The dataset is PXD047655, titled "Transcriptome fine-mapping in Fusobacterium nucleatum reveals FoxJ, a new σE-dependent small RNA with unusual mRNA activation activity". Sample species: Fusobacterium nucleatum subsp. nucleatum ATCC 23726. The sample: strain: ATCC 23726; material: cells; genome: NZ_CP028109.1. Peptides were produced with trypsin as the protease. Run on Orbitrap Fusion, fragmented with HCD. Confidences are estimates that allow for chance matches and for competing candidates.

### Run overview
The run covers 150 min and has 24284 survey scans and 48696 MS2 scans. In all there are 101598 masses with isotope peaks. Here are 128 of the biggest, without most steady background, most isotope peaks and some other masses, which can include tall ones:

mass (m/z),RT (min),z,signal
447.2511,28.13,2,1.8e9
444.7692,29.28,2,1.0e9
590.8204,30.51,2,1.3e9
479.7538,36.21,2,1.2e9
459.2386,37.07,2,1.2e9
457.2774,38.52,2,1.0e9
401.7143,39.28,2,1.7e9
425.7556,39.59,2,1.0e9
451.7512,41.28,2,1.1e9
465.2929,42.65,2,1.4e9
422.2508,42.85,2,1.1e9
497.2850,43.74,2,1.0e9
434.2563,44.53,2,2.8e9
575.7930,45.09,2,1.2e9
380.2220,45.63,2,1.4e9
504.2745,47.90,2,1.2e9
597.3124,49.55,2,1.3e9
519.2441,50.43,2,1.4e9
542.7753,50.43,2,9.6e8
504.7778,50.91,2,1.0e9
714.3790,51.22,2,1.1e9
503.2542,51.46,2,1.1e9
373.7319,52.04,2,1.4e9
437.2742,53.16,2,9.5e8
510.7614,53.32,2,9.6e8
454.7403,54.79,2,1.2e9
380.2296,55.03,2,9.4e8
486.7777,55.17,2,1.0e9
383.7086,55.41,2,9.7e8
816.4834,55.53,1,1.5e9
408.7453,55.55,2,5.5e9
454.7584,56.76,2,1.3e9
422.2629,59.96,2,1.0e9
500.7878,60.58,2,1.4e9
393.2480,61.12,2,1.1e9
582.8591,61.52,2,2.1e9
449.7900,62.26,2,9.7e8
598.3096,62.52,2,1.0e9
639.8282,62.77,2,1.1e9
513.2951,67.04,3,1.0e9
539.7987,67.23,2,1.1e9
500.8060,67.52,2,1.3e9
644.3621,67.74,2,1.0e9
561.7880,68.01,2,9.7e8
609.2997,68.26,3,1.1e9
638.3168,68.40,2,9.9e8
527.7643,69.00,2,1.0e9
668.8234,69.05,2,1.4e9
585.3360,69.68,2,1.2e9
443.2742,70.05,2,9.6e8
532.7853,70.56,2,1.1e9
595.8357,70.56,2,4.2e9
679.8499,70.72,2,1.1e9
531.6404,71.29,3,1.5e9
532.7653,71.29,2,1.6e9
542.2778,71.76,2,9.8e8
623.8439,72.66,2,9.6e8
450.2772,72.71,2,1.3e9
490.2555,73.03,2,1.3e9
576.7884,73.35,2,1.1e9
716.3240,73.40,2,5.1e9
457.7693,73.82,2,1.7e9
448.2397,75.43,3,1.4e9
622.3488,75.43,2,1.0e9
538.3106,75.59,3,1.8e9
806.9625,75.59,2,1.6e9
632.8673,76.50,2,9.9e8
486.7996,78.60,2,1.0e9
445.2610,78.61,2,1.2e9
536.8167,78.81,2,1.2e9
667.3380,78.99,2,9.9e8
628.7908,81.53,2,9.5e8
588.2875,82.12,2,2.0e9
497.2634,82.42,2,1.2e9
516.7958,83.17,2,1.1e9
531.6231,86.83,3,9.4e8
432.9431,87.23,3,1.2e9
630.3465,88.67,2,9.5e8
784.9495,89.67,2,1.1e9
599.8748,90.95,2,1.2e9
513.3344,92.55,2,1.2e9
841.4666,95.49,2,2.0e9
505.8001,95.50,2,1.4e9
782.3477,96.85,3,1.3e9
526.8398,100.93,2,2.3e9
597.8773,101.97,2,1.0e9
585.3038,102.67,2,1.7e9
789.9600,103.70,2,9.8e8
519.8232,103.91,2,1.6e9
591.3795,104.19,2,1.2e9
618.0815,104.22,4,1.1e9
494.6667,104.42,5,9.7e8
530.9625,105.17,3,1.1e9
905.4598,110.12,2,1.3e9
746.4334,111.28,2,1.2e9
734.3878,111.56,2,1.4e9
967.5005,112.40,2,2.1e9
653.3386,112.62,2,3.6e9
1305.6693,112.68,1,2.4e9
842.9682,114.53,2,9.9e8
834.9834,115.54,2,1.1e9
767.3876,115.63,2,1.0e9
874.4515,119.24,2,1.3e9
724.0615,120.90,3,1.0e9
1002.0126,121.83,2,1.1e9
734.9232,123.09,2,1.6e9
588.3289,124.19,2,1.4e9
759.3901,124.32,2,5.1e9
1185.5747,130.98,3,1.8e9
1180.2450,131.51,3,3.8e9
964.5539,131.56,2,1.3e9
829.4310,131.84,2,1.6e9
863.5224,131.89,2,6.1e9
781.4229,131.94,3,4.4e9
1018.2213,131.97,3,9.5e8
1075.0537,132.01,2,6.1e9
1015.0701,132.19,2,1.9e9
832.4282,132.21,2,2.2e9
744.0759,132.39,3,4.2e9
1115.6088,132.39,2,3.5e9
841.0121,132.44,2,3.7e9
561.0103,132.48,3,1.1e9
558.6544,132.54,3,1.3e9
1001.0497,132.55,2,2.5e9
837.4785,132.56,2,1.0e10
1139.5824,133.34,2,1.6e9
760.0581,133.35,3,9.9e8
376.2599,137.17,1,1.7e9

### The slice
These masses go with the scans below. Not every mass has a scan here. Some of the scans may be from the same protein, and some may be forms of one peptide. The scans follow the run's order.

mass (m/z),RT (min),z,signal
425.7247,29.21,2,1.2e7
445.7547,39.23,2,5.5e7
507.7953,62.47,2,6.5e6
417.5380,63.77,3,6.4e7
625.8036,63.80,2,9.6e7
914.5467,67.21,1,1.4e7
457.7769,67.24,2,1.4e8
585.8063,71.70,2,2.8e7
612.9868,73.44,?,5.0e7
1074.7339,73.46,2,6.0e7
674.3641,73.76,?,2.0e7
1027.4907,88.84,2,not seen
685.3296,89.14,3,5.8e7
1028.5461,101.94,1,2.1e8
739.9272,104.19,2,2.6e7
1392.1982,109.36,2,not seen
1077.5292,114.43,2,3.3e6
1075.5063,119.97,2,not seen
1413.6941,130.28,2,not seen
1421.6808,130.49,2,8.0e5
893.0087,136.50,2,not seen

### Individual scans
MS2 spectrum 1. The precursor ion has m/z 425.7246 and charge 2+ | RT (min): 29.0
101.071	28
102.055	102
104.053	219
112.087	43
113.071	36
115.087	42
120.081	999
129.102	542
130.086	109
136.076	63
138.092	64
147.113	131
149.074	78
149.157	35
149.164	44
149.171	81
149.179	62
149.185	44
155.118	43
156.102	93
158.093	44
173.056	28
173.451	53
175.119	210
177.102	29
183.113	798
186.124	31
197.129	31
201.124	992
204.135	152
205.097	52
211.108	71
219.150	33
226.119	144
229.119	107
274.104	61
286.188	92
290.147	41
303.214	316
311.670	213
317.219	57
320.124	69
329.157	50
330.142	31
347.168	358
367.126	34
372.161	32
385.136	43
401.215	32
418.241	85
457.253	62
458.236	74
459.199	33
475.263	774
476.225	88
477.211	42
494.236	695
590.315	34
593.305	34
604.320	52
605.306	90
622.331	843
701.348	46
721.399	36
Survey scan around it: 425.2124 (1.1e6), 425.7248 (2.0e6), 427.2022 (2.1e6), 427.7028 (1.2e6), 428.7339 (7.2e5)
Ranked matches:
1. EVFGDRK - confident, 99%
Ions assigned:
120.08,Imm-F
201.12,a2
622.33,y5
475.26,y4
129.10,y1-H2O
303.21,y2
311.67,y5++
147.11,y1
130.09,y1-NH3
229.12,b2
102.06,a1
286.19,y2-NH3
605.31,y5-NH3
476.23,int. FGDR
418.24,y3
458.24,y4-NH3
211.11,b2-H2O
320.12,int. FGD
457.25,y4-H2O
205.10,int. FG
604.32,y5-H2O
329.16,int. GDR
112.09,Imm-R-NH3
721.40,y6
401.22,y3-NH3
177.10,int. FG-CO
173.06,int. GD

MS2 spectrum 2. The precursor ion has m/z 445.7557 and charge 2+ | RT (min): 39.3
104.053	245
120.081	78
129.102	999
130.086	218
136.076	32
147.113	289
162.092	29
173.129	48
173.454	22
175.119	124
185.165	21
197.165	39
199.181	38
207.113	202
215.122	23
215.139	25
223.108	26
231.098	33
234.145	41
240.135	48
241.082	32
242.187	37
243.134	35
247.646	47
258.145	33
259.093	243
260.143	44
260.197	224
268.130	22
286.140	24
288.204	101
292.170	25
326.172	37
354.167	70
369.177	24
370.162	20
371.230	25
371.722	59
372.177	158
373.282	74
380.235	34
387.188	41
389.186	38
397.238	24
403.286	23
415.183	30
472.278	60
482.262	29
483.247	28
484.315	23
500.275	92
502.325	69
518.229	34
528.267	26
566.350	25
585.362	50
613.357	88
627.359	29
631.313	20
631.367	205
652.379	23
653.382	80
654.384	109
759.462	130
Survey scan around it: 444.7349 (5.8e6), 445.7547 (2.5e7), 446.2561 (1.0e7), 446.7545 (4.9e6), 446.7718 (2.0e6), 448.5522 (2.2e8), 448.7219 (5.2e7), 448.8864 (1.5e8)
Ranked matches:
1. MKEEILK - confident, 99%
Ions assigned:
129.10,y1-H2O
147.11,y1
104.05,Imm-M
260.20,y2
130.09,y1-NH3
631.37,y5
372.18,int. EEI
759.46,y6
500.28,int. KEEI
613.36,y5-H2O
373.28,y3
354.17,int. EEI-H2O
502.33,y4
371.72,y6-NH3++
260.14,b2
387.19,int. KEE
389.19,b3
242.19,y2-H2O
380.24,y6++
518.23,b4
371.23,y6-H2O++
369.18,int. KEE-H2O
484.32,y4-H2O
631.31,b5

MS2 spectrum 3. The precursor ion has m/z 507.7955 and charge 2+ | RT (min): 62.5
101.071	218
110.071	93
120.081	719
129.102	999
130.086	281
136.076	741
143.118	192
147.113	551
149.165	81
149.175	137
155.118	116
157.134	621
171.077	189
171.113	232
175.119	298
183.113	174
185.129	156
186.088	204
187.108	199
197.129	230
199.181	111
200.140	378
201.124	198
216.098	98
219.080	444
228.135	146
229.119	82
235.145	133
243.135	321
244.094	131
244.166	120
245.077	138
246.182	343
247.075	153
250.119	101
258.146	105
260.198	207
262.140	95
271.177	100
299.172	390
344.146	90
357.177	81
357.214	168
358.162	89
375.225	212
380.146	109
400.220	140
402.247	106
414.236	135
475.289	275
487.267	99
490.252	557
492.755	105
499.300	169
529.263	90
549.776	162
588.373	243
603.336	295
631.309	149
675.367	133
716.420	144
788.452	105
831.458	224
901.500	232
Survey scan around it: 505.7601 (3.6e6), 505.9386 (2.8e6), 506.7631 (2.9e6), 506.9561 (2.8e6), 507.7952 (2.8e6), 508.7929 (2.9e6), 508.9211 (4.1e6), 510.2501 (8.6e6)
Ranked matches:
1. IGQIIN(+0.98)EVK - confident, 99%
Ions assigned:
129.10,y1-H2O
490.25,y4
147.11,y1
299.17,b3
246.18,y2
603.34,y5
130.09,y1-NH3
901.50,y8
171.11,b2
101.07,Imm-Q
375.23,y3
143.12,a2
357.21,y3-H2O
716.42,y6
271.18,a3
344.15,int. N(+0.98)EV
358.16,int. IN(+0.98)E

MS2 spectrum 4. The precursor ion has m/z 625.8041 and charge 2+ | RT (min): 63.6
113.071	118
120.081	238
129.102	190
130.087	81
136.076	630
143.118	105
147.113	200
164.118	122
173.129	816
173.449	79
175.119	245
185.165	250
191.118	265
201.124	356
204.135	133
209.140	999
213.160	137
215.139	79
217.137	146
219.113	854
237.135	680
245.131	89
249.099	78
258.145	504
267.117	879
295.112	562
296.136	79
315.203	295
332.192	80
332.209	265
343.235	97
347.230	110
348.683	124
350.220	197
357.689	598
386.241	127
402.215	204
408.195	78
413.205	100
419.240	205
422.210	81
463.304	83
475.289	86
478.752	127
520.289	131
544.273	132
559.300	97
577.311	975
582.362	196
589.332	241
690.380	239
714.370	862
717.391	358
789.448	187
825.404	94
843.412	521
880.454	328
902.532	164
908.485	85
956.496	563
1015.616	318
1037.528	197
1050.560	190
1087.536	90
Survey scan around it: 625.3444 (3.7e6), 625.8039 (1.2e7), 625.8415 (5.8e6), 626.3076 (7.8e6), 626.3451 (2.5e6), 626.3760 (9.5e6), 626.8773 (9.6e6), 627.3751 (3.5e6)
Ranked matches:
1. YMLEHGTPFR - confident, 99%
Ions assigned:
577.31,y5
267.12,a2
714.37,y6
136.08,Imm-Y
357.69,y6++
956.50,y8
295.11,b2
843.41,y7
175.12,y1
120.08,Imm-F
419.24,y3
402.22,y3-NH3
217.14,int. ML-CO
544.27,y9++
520.29,y4
478.75,y8++
348.68,y6-H2O++
413.21,y7-H2O++
559.30,y5-H2O
825.40,y7-H2O
1087.54,y9
245.13,int. ML
422.21,y7++
296.14,int. HGT
408.20,b3
Probably co-isolated: HVIIVTGLSGAGK (2+, m/z 626.38): y1 147.11, y2 204.14, b2 237.14, y4 332.19, b3 350.22, b4 463.30, y7 589.33, y8 690.38, y9 789.45, y10 902.53, y11 1015.62

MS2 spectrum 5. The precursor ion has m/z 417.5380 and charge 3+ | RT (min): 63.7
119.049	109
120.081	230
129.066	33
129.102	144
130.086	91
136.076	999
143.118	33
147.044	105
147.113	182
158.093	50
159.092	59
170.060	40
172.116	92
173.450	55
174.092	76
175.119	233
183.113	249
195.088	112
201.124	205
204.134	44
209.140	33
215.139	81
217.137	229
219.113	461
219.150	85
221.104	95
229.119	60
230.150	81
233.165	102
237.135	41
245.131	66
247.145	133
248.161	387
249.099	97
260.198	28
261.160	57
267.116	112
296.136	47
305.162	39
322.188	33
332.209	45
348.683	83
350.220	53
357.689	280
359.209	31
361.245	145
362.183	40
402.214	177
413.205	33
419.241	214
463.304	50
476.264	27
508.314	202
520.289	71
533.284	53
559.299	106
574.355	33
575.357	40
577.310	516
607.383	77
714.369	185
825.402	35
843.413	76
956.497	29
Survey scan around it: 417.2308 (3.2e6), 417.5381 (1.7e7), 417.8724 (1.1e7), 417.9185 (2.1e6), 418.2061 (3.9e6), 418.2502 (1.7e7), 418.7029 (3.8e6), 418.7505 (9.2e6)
The same neutral mass as scan 4, in a different charge state and at about the same time. Recurring here: scan 4's y1, y3, y4, y5, y6, y6++, y7 and y8.
Ranked matches:
1. YMLEHGTPFR - confident, 99%
Ions assigned:
136.08,Imm-Y
577.31,y5
357.69,y6++
175.12,y1
120.08,Imm-F
217.14,int. ML-CO
419.24,y3
714.37,y6
402.21,y3-NH3
195.09,int. HG
267.12,a2
559.30,y5-H2O
348.68,y6-H2O++
843.41,y7
520.29,y4
245.13,int. ML
158.09,y1-NH3
296.14,int. HGT
305.16,y2-NH3
825.40,y7-H2O
322.19,y2
413.21,y7-H2O++
956.50,y8

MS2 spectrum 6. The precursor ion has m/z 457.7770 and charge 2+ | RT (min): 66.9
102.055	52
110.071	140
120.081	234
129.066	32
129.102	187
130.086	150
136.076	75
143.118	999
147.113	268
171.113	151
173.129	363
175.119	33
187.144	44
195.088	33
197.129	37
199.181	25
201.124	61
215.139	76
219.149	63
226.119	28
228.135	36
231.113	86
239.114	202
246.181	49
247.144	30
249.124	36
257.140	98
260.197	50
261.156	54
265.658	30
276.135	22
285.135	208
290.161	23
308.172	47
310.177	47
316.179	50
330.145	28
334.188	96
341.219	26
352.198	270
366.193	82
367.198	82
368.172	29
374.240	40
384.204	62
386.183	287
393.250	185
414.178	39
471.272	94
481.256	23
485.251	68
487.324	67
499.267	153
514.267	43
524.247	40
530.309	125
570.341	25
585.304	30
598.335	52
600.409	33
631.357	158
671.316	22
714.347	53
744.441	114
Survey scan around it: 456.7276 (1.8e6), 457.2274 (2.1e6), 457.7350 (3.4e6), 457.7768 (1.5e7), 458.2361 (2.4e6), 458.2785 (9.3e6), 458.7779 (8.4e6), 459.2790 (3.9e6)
Ranked matches:
1. GILTHFVK - confident, 99%
Ions assigned:
143.12,a2
386.18,int. THF
352.20,int. LTH
147.11,y1
120.08,Imm-F
285.14,int. HF
239.11,int. TH
129.10,y1-H2O
393.25,y3
631.36,y5
499.27,int. LTHF
171.11,b2
130.09,y1-NH3
110.07,Imm-H
530.31,y4
744.44,y6
257.14,int. HF-CO
334.19,int. LTH-H2O
215.14,int. LT
485.25,int. THFV
219.15,int. FV-CO
384.20,int. HFV
316.18,y5++
246.18,y2
187.14,int. LT-CO
197.13,int. LT-H2O
265.66,y4++
247.14,int. FV
368.17,int. THF-H2O

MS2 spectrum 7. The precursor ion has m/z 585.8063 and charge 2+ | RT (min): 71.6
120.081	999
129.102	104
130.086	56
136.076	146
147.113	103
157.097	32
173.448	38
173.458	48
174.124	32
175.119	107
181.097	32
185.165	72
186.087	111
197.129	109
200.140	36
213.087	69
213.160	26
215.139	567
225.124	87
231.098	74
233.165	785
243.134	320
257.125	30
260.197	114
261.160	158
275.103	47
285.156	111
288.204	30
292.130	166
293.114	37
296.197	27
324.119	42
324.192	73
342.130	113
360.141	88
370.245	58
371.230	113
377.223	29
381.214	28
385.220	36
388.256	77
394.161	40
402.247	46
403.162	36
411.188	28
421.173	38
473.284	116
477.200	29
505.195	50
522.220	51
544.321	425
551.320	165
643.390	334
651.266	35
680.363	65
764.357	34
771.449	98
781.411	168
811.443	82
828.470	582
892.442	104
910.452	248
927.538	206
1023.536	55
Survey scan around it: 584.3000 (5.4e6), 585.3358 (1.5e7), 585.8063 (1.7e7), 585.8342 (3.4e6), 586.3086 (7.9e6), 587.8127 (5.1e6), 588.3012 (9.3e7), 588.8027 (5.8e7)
Ranked matches:
1. FLETEYQLK - confident, 99%
Ions assigned:
120.08,Imm-F
233.17,a2
215.14,int. LE-CO
243.13,int. LE
910.45,y7
781.41,y6
292.13,int. YQ
551.32,y4
261.16,b2
136.08,Imm-Y
260.20,y2
342.13,int. ETE-H2O
371.23,y3-NH3
129.10,y1-H2O
892.44,y7-H2O
147.11,y1
360.14,int. ETE
225.12,int. LE-H2O
388.26,y3
231.10,int. ET
213.09,int. ET-H2O
680.36,y5
370.25,y3-H2O
130.09,y1-NH3
1023.54,y8
522.22,int. TEYQ
275.10,int. EY-H2O
394.16,int. TEY
421.17,int. EYQ
293.11,int. EY
403.16,int. EYQ-H2O

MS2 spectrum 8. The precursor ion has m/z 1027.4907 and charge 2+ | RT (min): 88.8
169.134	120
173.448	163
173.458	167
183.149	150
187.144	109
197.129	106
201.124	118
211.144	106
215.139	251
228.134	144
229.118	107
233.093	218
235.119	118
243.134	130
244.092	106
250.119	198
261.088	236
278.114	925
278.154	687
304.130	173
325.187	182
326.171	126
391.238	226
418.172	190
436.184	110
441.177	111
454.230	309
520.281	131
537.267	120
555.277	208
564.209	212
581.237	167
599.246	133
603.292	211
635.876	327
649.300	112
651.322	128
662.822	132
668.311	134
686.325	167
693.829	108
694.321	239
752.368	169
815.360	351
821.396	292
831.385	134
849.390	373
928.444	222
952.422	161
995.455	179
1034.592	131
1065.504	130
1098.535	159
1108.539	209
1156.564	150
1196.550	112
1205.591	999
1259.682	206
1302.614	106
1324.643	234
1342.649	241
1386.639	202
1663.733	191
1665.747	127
Ranked matches:
1. YNYGTIHPINETMELMK - confident, 99%
Ions assigned:
1205.59,y10
278.11,b2
278.15,y2
849.39,b7
454.23,int. PINE
821.40,a7
215.14,int. TI
1342.65,y11
694.32,b6-H2O
261.09,b2-NH3
1324.64,y11-H2O
391.24,y3
1108.54,y9
555.28,int. PINET
1386.64,b12-NH3
250.12,a2
1663.73,b14
325.19,int. PIN
995.46,y8
752.37,y6
581.24,b5-H2O
183.15,int. PI-CO
228.13,int. IN
831.39,b7-H2O
599.25,b5
662.82,y11-H2O++
520.28,y4
243.13,int. EL
651.32,y5
235.12,int. HP
441.18,b3
436.18,int. NYGT
187.14,int. TI-CO
1302.61,b11
197.13,int. TI-H2O
211.14,int. PI
244.09,int. NE

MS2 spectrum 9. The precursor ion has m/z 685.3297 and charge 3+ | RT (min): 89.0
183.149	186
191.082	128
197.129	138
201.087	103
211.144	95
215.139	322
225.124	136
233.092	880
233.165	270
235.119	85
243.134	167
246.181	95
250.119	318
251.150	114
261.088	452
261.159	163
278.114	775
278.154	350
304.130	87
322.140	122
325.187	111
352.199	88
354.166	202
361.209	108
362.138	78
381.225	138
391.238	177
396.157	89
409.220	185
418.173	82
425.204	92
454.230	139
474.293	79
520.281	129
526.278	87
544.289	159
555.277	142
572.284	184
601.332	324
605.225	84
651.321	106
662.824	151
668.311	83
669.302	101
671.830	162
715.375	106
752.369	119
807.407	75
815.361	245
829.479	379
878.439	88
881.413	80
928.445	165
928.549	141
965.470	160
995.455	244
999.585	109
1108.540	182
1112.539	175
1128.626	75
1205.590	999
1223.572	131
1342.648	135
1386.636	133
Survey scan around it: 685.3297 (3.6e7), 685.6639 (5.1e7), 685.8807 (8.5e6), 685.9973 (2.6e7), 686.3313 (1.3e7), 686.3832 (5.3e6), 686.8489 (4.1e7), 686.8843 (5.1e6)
The same neutral mass as scan 8, in a different charge state and at about the same time. The peaks in common include that scan's y3, y4, y5, y6, y8, y9, y10 and y11.
Ranked matches:
1. YNYGTIHPINETMELMK - confident, 99%
Ions assigned:
1205.59,y10
278.11,b2
261.09,b2-NH3
278.15,y2
215.14,int. TI
250.12,a2
995.46,y8
183.15,int. PI-CO
409.22,int. GTIH
1108.54,y9
391.24,y3
671.83,y11++
662.82,y11-H2O++
555.28,int. PINET
454.23,int. PINE
197.13,int. TI-H2O
1342.65,y11
1386.64,b12-NH3
520.28,y4
322.14,int. YGT
752.37,y6
251.15,int. IH
325.19,int. PIN
651.32,y5
211.14,int. PI
352.20,int. TIH
304.13,int. YGT-H2O
235.12,int. HP
881.41,y7
362.14,int. ETM
807.41,y14++
Probably co-isolated: ELEAVGNALIDVK (2+, m/z 685.88): b2 243.13, y2 246.18, y3 361.21, y4 474.29, y8 829.48, y9 928.55, y10 999.59, y11 1128.63

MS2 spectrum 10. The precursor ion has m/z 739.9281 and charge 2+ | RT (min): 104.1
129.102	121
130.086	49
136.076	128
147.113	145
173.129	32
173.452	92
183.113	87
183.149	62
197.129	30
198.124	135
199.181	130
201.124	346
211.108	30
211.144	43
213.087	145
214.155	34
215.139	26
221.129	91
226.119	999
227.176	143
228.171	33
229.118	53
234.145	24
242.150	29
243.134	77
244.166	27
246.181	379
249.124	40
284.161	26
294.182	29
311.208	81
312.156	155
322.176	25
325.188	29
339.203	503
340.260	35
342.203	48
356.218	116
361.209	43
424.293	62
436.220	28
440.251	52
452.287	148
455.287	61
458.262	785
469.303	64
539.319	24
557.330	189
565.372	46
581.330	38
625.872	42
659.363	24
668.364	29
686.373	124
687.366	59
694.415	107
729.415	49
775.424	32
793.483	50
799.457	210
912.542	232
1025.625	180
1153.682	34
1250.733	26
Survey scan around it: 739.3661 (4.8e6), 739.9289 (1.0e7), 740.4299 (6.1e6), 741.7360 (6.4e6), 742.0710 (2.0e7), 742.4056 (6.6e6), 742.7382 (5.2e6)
Ranked matches:
1. EVPQIILEVPDVK - confident, 99%
Ions assigned:
226.12,int. PQ
458.26,y4
339.20,int. PQI
246.18,y2
201.12,a2
912.54,y8
799.46,y7
557.33,y5
1025.63,y9
312.16,int. VPD
452.29,int. PQII
213.09,int. PD
147.11,y1
227.18,int. II
198.12,int. PQ-CO
199.18,int. II-CO
686.37,y6
129.10,y1-H2O
356.22,int. ILE
694.42,int. PQIILE
243.13,int. LE
469.30,int. IILE
455.29,int. ILEV
229.12,b2
440.25,y4-H2O
793.48,b7
130.09,y1-NH3
342.20,int. LEV
565.37,int. PQIIL
361.21,y3
625.87,y11++
340.26,int. IIL
214.16,int. QI-CO
1153.68,y10
228.17,y2-H2O
211.11,b2-H2O
197.13,int. VP
325.19,int. VPQ
668.36,y6-H2O
242.15,int. QI
436.22,b4-H2O
215.14,int. LE-CO
1250.73,y11
539.32,y5-H2O

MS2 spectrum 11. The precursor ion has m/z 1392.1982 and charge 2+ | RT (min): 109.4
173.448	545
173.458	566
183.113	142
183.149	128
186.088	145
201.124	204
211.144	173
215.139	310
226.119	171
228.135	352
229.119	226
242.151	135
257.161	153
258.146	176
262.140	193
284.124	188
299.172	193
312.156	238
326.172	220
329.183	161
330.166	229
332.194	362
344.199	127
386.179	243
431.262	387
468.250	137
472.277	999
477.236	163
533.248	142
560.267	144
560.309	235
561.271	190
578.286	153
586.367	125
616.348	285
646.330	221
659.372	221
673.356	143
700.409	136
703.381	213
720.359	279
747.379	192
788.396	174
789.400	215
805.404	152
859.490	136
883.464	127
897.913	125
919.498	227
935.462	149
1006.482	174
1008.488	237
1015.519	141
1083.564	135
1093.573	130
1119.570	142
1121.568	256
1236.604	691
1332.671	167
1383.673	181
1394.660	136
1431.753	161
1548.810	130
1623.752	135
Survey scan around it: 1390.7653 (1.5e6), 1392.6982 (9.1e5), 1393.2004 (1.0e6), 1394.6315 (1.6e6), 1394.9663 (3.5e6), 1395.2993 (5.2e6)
Ranked matches:
1. RNDFLTGGFLDGTNDSTLSIVEVGQK - confident, 99%
Ions assigned:
1236.60,b11
431.26,y4
332.19,y3
1121.57,b10
386.18,b3
1008.49,b9
560.31,y5
646.33,b5
659.37,y6
747.38,b6
1383.67,precursor-NH3++
258.15,y2-NH3
1006.48,b19++
477.24,int. DFLT
329.18,int. LTGG
257.16,y2-H2O
533.25,b4
859.49,y8
1394.66,b13
1623.75,b15
897.91,b17-NH3++

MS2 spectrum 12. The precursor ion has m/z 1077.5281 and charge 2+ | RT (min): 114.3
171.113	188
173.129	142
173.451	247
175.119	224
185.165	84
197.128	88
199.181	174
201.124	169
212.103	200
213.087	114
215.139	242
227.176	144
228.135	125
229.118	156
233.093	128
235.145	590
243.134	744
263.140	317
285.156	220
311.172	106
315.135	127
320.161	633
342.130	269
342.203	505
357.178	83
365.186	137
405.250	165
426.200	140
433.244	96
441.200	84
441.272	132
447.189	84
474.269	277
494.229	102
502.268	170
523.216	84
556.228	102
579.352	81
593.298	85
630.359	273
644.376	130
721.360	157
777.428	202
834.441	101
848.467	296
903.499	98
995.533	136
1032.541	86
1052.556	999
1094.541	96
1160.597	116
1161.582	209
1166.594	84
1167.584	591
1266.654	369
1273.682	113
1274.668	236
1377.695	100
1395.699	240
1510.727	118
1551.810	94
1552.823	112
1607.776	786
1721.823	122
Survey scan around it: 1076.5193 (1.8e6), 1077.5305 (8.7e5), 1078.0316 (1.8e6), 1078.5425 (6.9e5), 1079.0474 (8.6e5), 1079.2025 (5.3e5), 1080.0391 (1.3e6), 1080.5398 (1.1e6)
Ranked matches:
1. YVGLNPDEVN(+0.98)GFAFGVGIER - confident, 99%
Ions assigned:
1052.56,y10
1607.78,y15
243.13,int. IE
320.16,b3
1167.58,y11
235.15,a2
1266.65,y12
263.14,b2
848.47,y8
474.27,y4
630.36,y6
342.13,int. PDE
215.14,int. IE-CO
1395.70,y13
175.12,y1
285.16,int. GLN
777.43,y7
212.10,int. NP
171.11,int. GL
201.12,int. EV-CO
405.25,a4
229.12,int. EV
995.53,y9
228.14,int. LN
1721.82,y16
1510.73,y14
213.09,int. PD
556.23,int. PDEVN(+0.98)
1377.70,y13-H2O
433.24,b4
441.20,int. PDEV

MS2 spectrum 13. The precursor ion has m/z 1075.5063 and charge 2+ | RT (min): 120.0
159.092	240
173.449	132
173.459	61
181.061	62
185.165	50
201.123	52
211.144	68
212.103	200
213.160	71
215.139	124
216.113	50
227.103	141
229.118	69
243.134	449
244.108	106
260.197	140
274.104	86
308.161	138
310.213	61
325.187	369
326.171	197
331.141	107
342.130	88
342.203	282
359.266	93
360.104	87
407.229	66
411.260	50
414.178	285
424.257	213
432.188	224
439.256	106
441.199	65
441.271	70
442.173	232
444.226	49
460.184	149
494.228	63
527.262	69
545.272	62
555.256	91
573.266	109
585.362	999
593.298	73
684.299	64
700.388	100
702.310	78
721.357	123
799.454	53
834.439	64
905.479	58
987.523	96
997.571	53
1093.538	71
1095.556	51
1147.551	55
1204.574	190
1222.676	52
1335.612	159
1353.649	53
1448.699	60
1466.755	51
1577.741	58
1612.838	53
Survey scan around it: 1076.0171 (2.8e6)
Ranked matches:
1. ESGWIEIMGC(+57.02)GMVDPEVLK - confident, 99%
Ions assigned:
585.36,y5
342.20,int. EVL
159.09,Imm-W
442.17,b4-H2O
432.19,a4
326.17,int. PEV
1204.57,y11
1335.61,y12
460.18,b4
260.20,y2
308.16,int. PEV-H2O
573.27,b5
331.14,int. SGW
439.26,int. PEVL
700.39,y6
987.52,y9
359.27,y3
555.26,b5-H2O
342.13,int. DPE
274.10,b3
702.31,b6
441.20,int. VDPE
684.30,b6-H2O
545.27,a5
1448.70,y13
1577.74,y14
1147.55,y10
799.45,y7
444.23,int. SGWI

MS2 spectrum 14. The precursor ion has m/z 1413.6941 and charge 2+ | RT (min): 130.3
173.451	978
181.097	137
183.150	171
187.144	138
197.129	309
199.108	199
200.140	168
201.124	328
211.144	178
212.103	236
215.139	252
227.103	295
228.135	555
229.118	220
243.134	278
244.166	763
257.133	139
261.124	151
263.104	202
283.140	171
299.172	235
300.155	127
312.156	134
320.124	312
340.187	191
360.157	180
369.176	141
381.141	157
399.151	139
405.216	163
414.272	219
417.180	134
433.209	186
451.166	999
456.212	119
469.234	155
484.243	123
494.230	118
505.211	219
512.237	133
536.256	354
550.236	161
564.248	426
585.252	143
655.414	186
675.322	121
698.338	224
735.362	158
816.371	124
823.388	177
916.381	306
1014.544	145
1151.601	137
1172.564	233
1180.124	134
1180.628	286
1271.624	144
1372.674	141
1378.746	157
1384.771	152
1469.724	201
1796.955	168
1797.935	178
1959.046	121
Ranked matches:
1. MGFDIVDGPEIETVEYNFDALNIPK - possible, 50%
2. MGFDIVDGPEIETVEYNFNALNIPK at M+1 - unlikely, 10%
Ions assigned (first sequence):
451.17,b4
244.17,y2
564.25,b5
536.26,a5
655.41,y6
1014.54,y9-NH3

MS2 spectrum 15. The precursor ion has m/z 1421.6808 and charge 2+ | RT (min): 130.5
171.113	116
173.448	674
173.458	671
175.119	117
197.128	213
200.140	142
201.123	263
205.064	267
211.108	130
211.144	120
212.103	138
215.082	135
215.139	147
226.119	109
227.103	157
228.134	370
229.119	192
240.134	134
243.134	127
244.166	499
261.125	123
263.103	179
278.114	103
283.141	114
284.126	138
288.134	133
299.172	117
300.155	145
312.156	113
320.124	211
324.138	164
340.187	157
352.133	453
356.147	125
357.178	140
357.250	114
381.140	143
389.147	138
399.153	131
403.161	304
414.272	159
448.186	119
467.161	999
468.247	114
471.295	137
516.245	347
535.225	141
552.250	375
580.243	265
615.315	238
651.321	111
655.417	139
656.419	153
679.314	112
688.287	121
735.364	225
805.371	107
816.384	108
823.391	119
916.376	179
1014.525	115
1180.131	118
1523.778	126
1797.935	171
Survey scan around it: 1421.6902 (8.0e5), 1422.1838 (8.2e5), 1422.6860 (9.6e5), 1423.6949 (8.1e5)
Ranked matches:
1. M(+15.99)GFDIVDGPEIETVEYNFDALNIPK - probable, 90%
Ions assigned:
467.16,b4
244.17,y2
352.13,b3
552.25,a5
516.25,b5-CH4SO
403.16,b4-CH4SO
205.06,b2
580.24,b5
615.32,b6-CH4SO
320.12,int. GFD
324.14,a3
340.19,int. PEI
300.16,int. DAL
655.42,y6
284.13,int. GPE
471.30,y4
288.13,b3-CH4SO
399.15,int. DGPE
1523.78,y13
448.19,int. NFDA
299.17,int. ALN
1014.53,y9-NH3
357.25,y3
679.31,b6
651.32,a6

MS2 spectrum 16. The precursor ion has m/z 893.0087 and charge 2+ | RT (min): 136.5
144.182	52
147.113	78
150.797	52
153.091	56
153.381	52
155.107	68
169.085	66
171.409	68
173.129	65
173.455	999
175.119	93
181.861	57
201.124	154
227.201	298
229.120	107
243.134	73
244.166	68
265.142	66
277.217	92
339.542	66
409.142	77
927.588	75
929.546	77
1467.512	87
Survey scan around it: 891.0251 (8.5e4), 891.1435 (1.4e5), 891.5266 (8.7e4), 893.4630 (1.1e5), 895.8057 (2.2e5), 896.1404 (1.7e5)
Ranked matches: no reliable match

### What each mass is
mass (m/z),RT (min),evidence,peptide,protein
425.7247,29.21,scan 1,EVFGDRK,pheS
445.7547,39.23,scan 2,MKEEILK,pheS
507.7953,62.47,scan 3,IGQIIN(+0.98)EVK,pheS
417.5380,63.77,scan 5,YMLEHGTPFR,pheS
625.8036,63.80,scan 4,YMLEHGTPFR,pheS
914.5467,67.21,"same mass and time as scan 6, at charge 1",GILTHFVK,pheS
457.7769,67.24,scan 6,GILTHFVK,pheS
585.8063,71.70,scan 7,FLETEYQLK,Uncharacterized protein (D5RAZ8)
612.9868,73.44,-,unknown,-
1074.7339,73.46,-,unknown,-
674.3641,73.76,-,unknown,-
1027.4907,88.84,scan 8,YNYGTIHPINETMELMK,pheS
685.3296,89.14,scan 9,YNYGTIHPINETMELMK,pheS
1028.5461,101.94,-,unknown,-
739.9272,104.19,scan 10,EVPQIILEVPDVK,Uncharacterized protein (D5RAZ8)
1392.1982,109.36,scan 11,RNDFLTGGFLDGTNDSTLSIVEVGQK,Uncharacterized protein (D5RAZ8)
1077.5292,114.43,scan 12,YVGLNPDEVN(+0.98)GFAFGVGIER,pheS
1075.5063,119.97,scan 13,ESGWIEIMGC(+57.02)GMVDPEVLK,pheS
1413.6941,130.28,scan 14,MGFDIVDGPEIETVEYNFDALNIPK (only a guess),"pheS, if the peptide is right"
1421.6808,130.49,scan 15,M(+15.99)GFDIVDGPEIETVEYNFDALNIPK,pheS
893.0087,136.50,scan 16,unknown,-

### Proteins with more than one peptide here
- Scans 1, 2, 3, 4, 5, 6, 8, 9, 12, 13 and 15: 9 peptides of Phenylalanine--tRNA ligase alpha subunit (pheS, Q8RHB4). These scans cover residues 1-7, 57-65, 102-118, 124-148, 178-187, 226-240 and 274-312 of its 338 residues. Scan 14 may belong here too.
- Scans 7, 10 and 11: 3 peptides of Uncharacterized protein (HMPREF0397_0383, D5RAZ8). These scans cover residues 6-14, 112-137 and 263-275 of its 318 residues.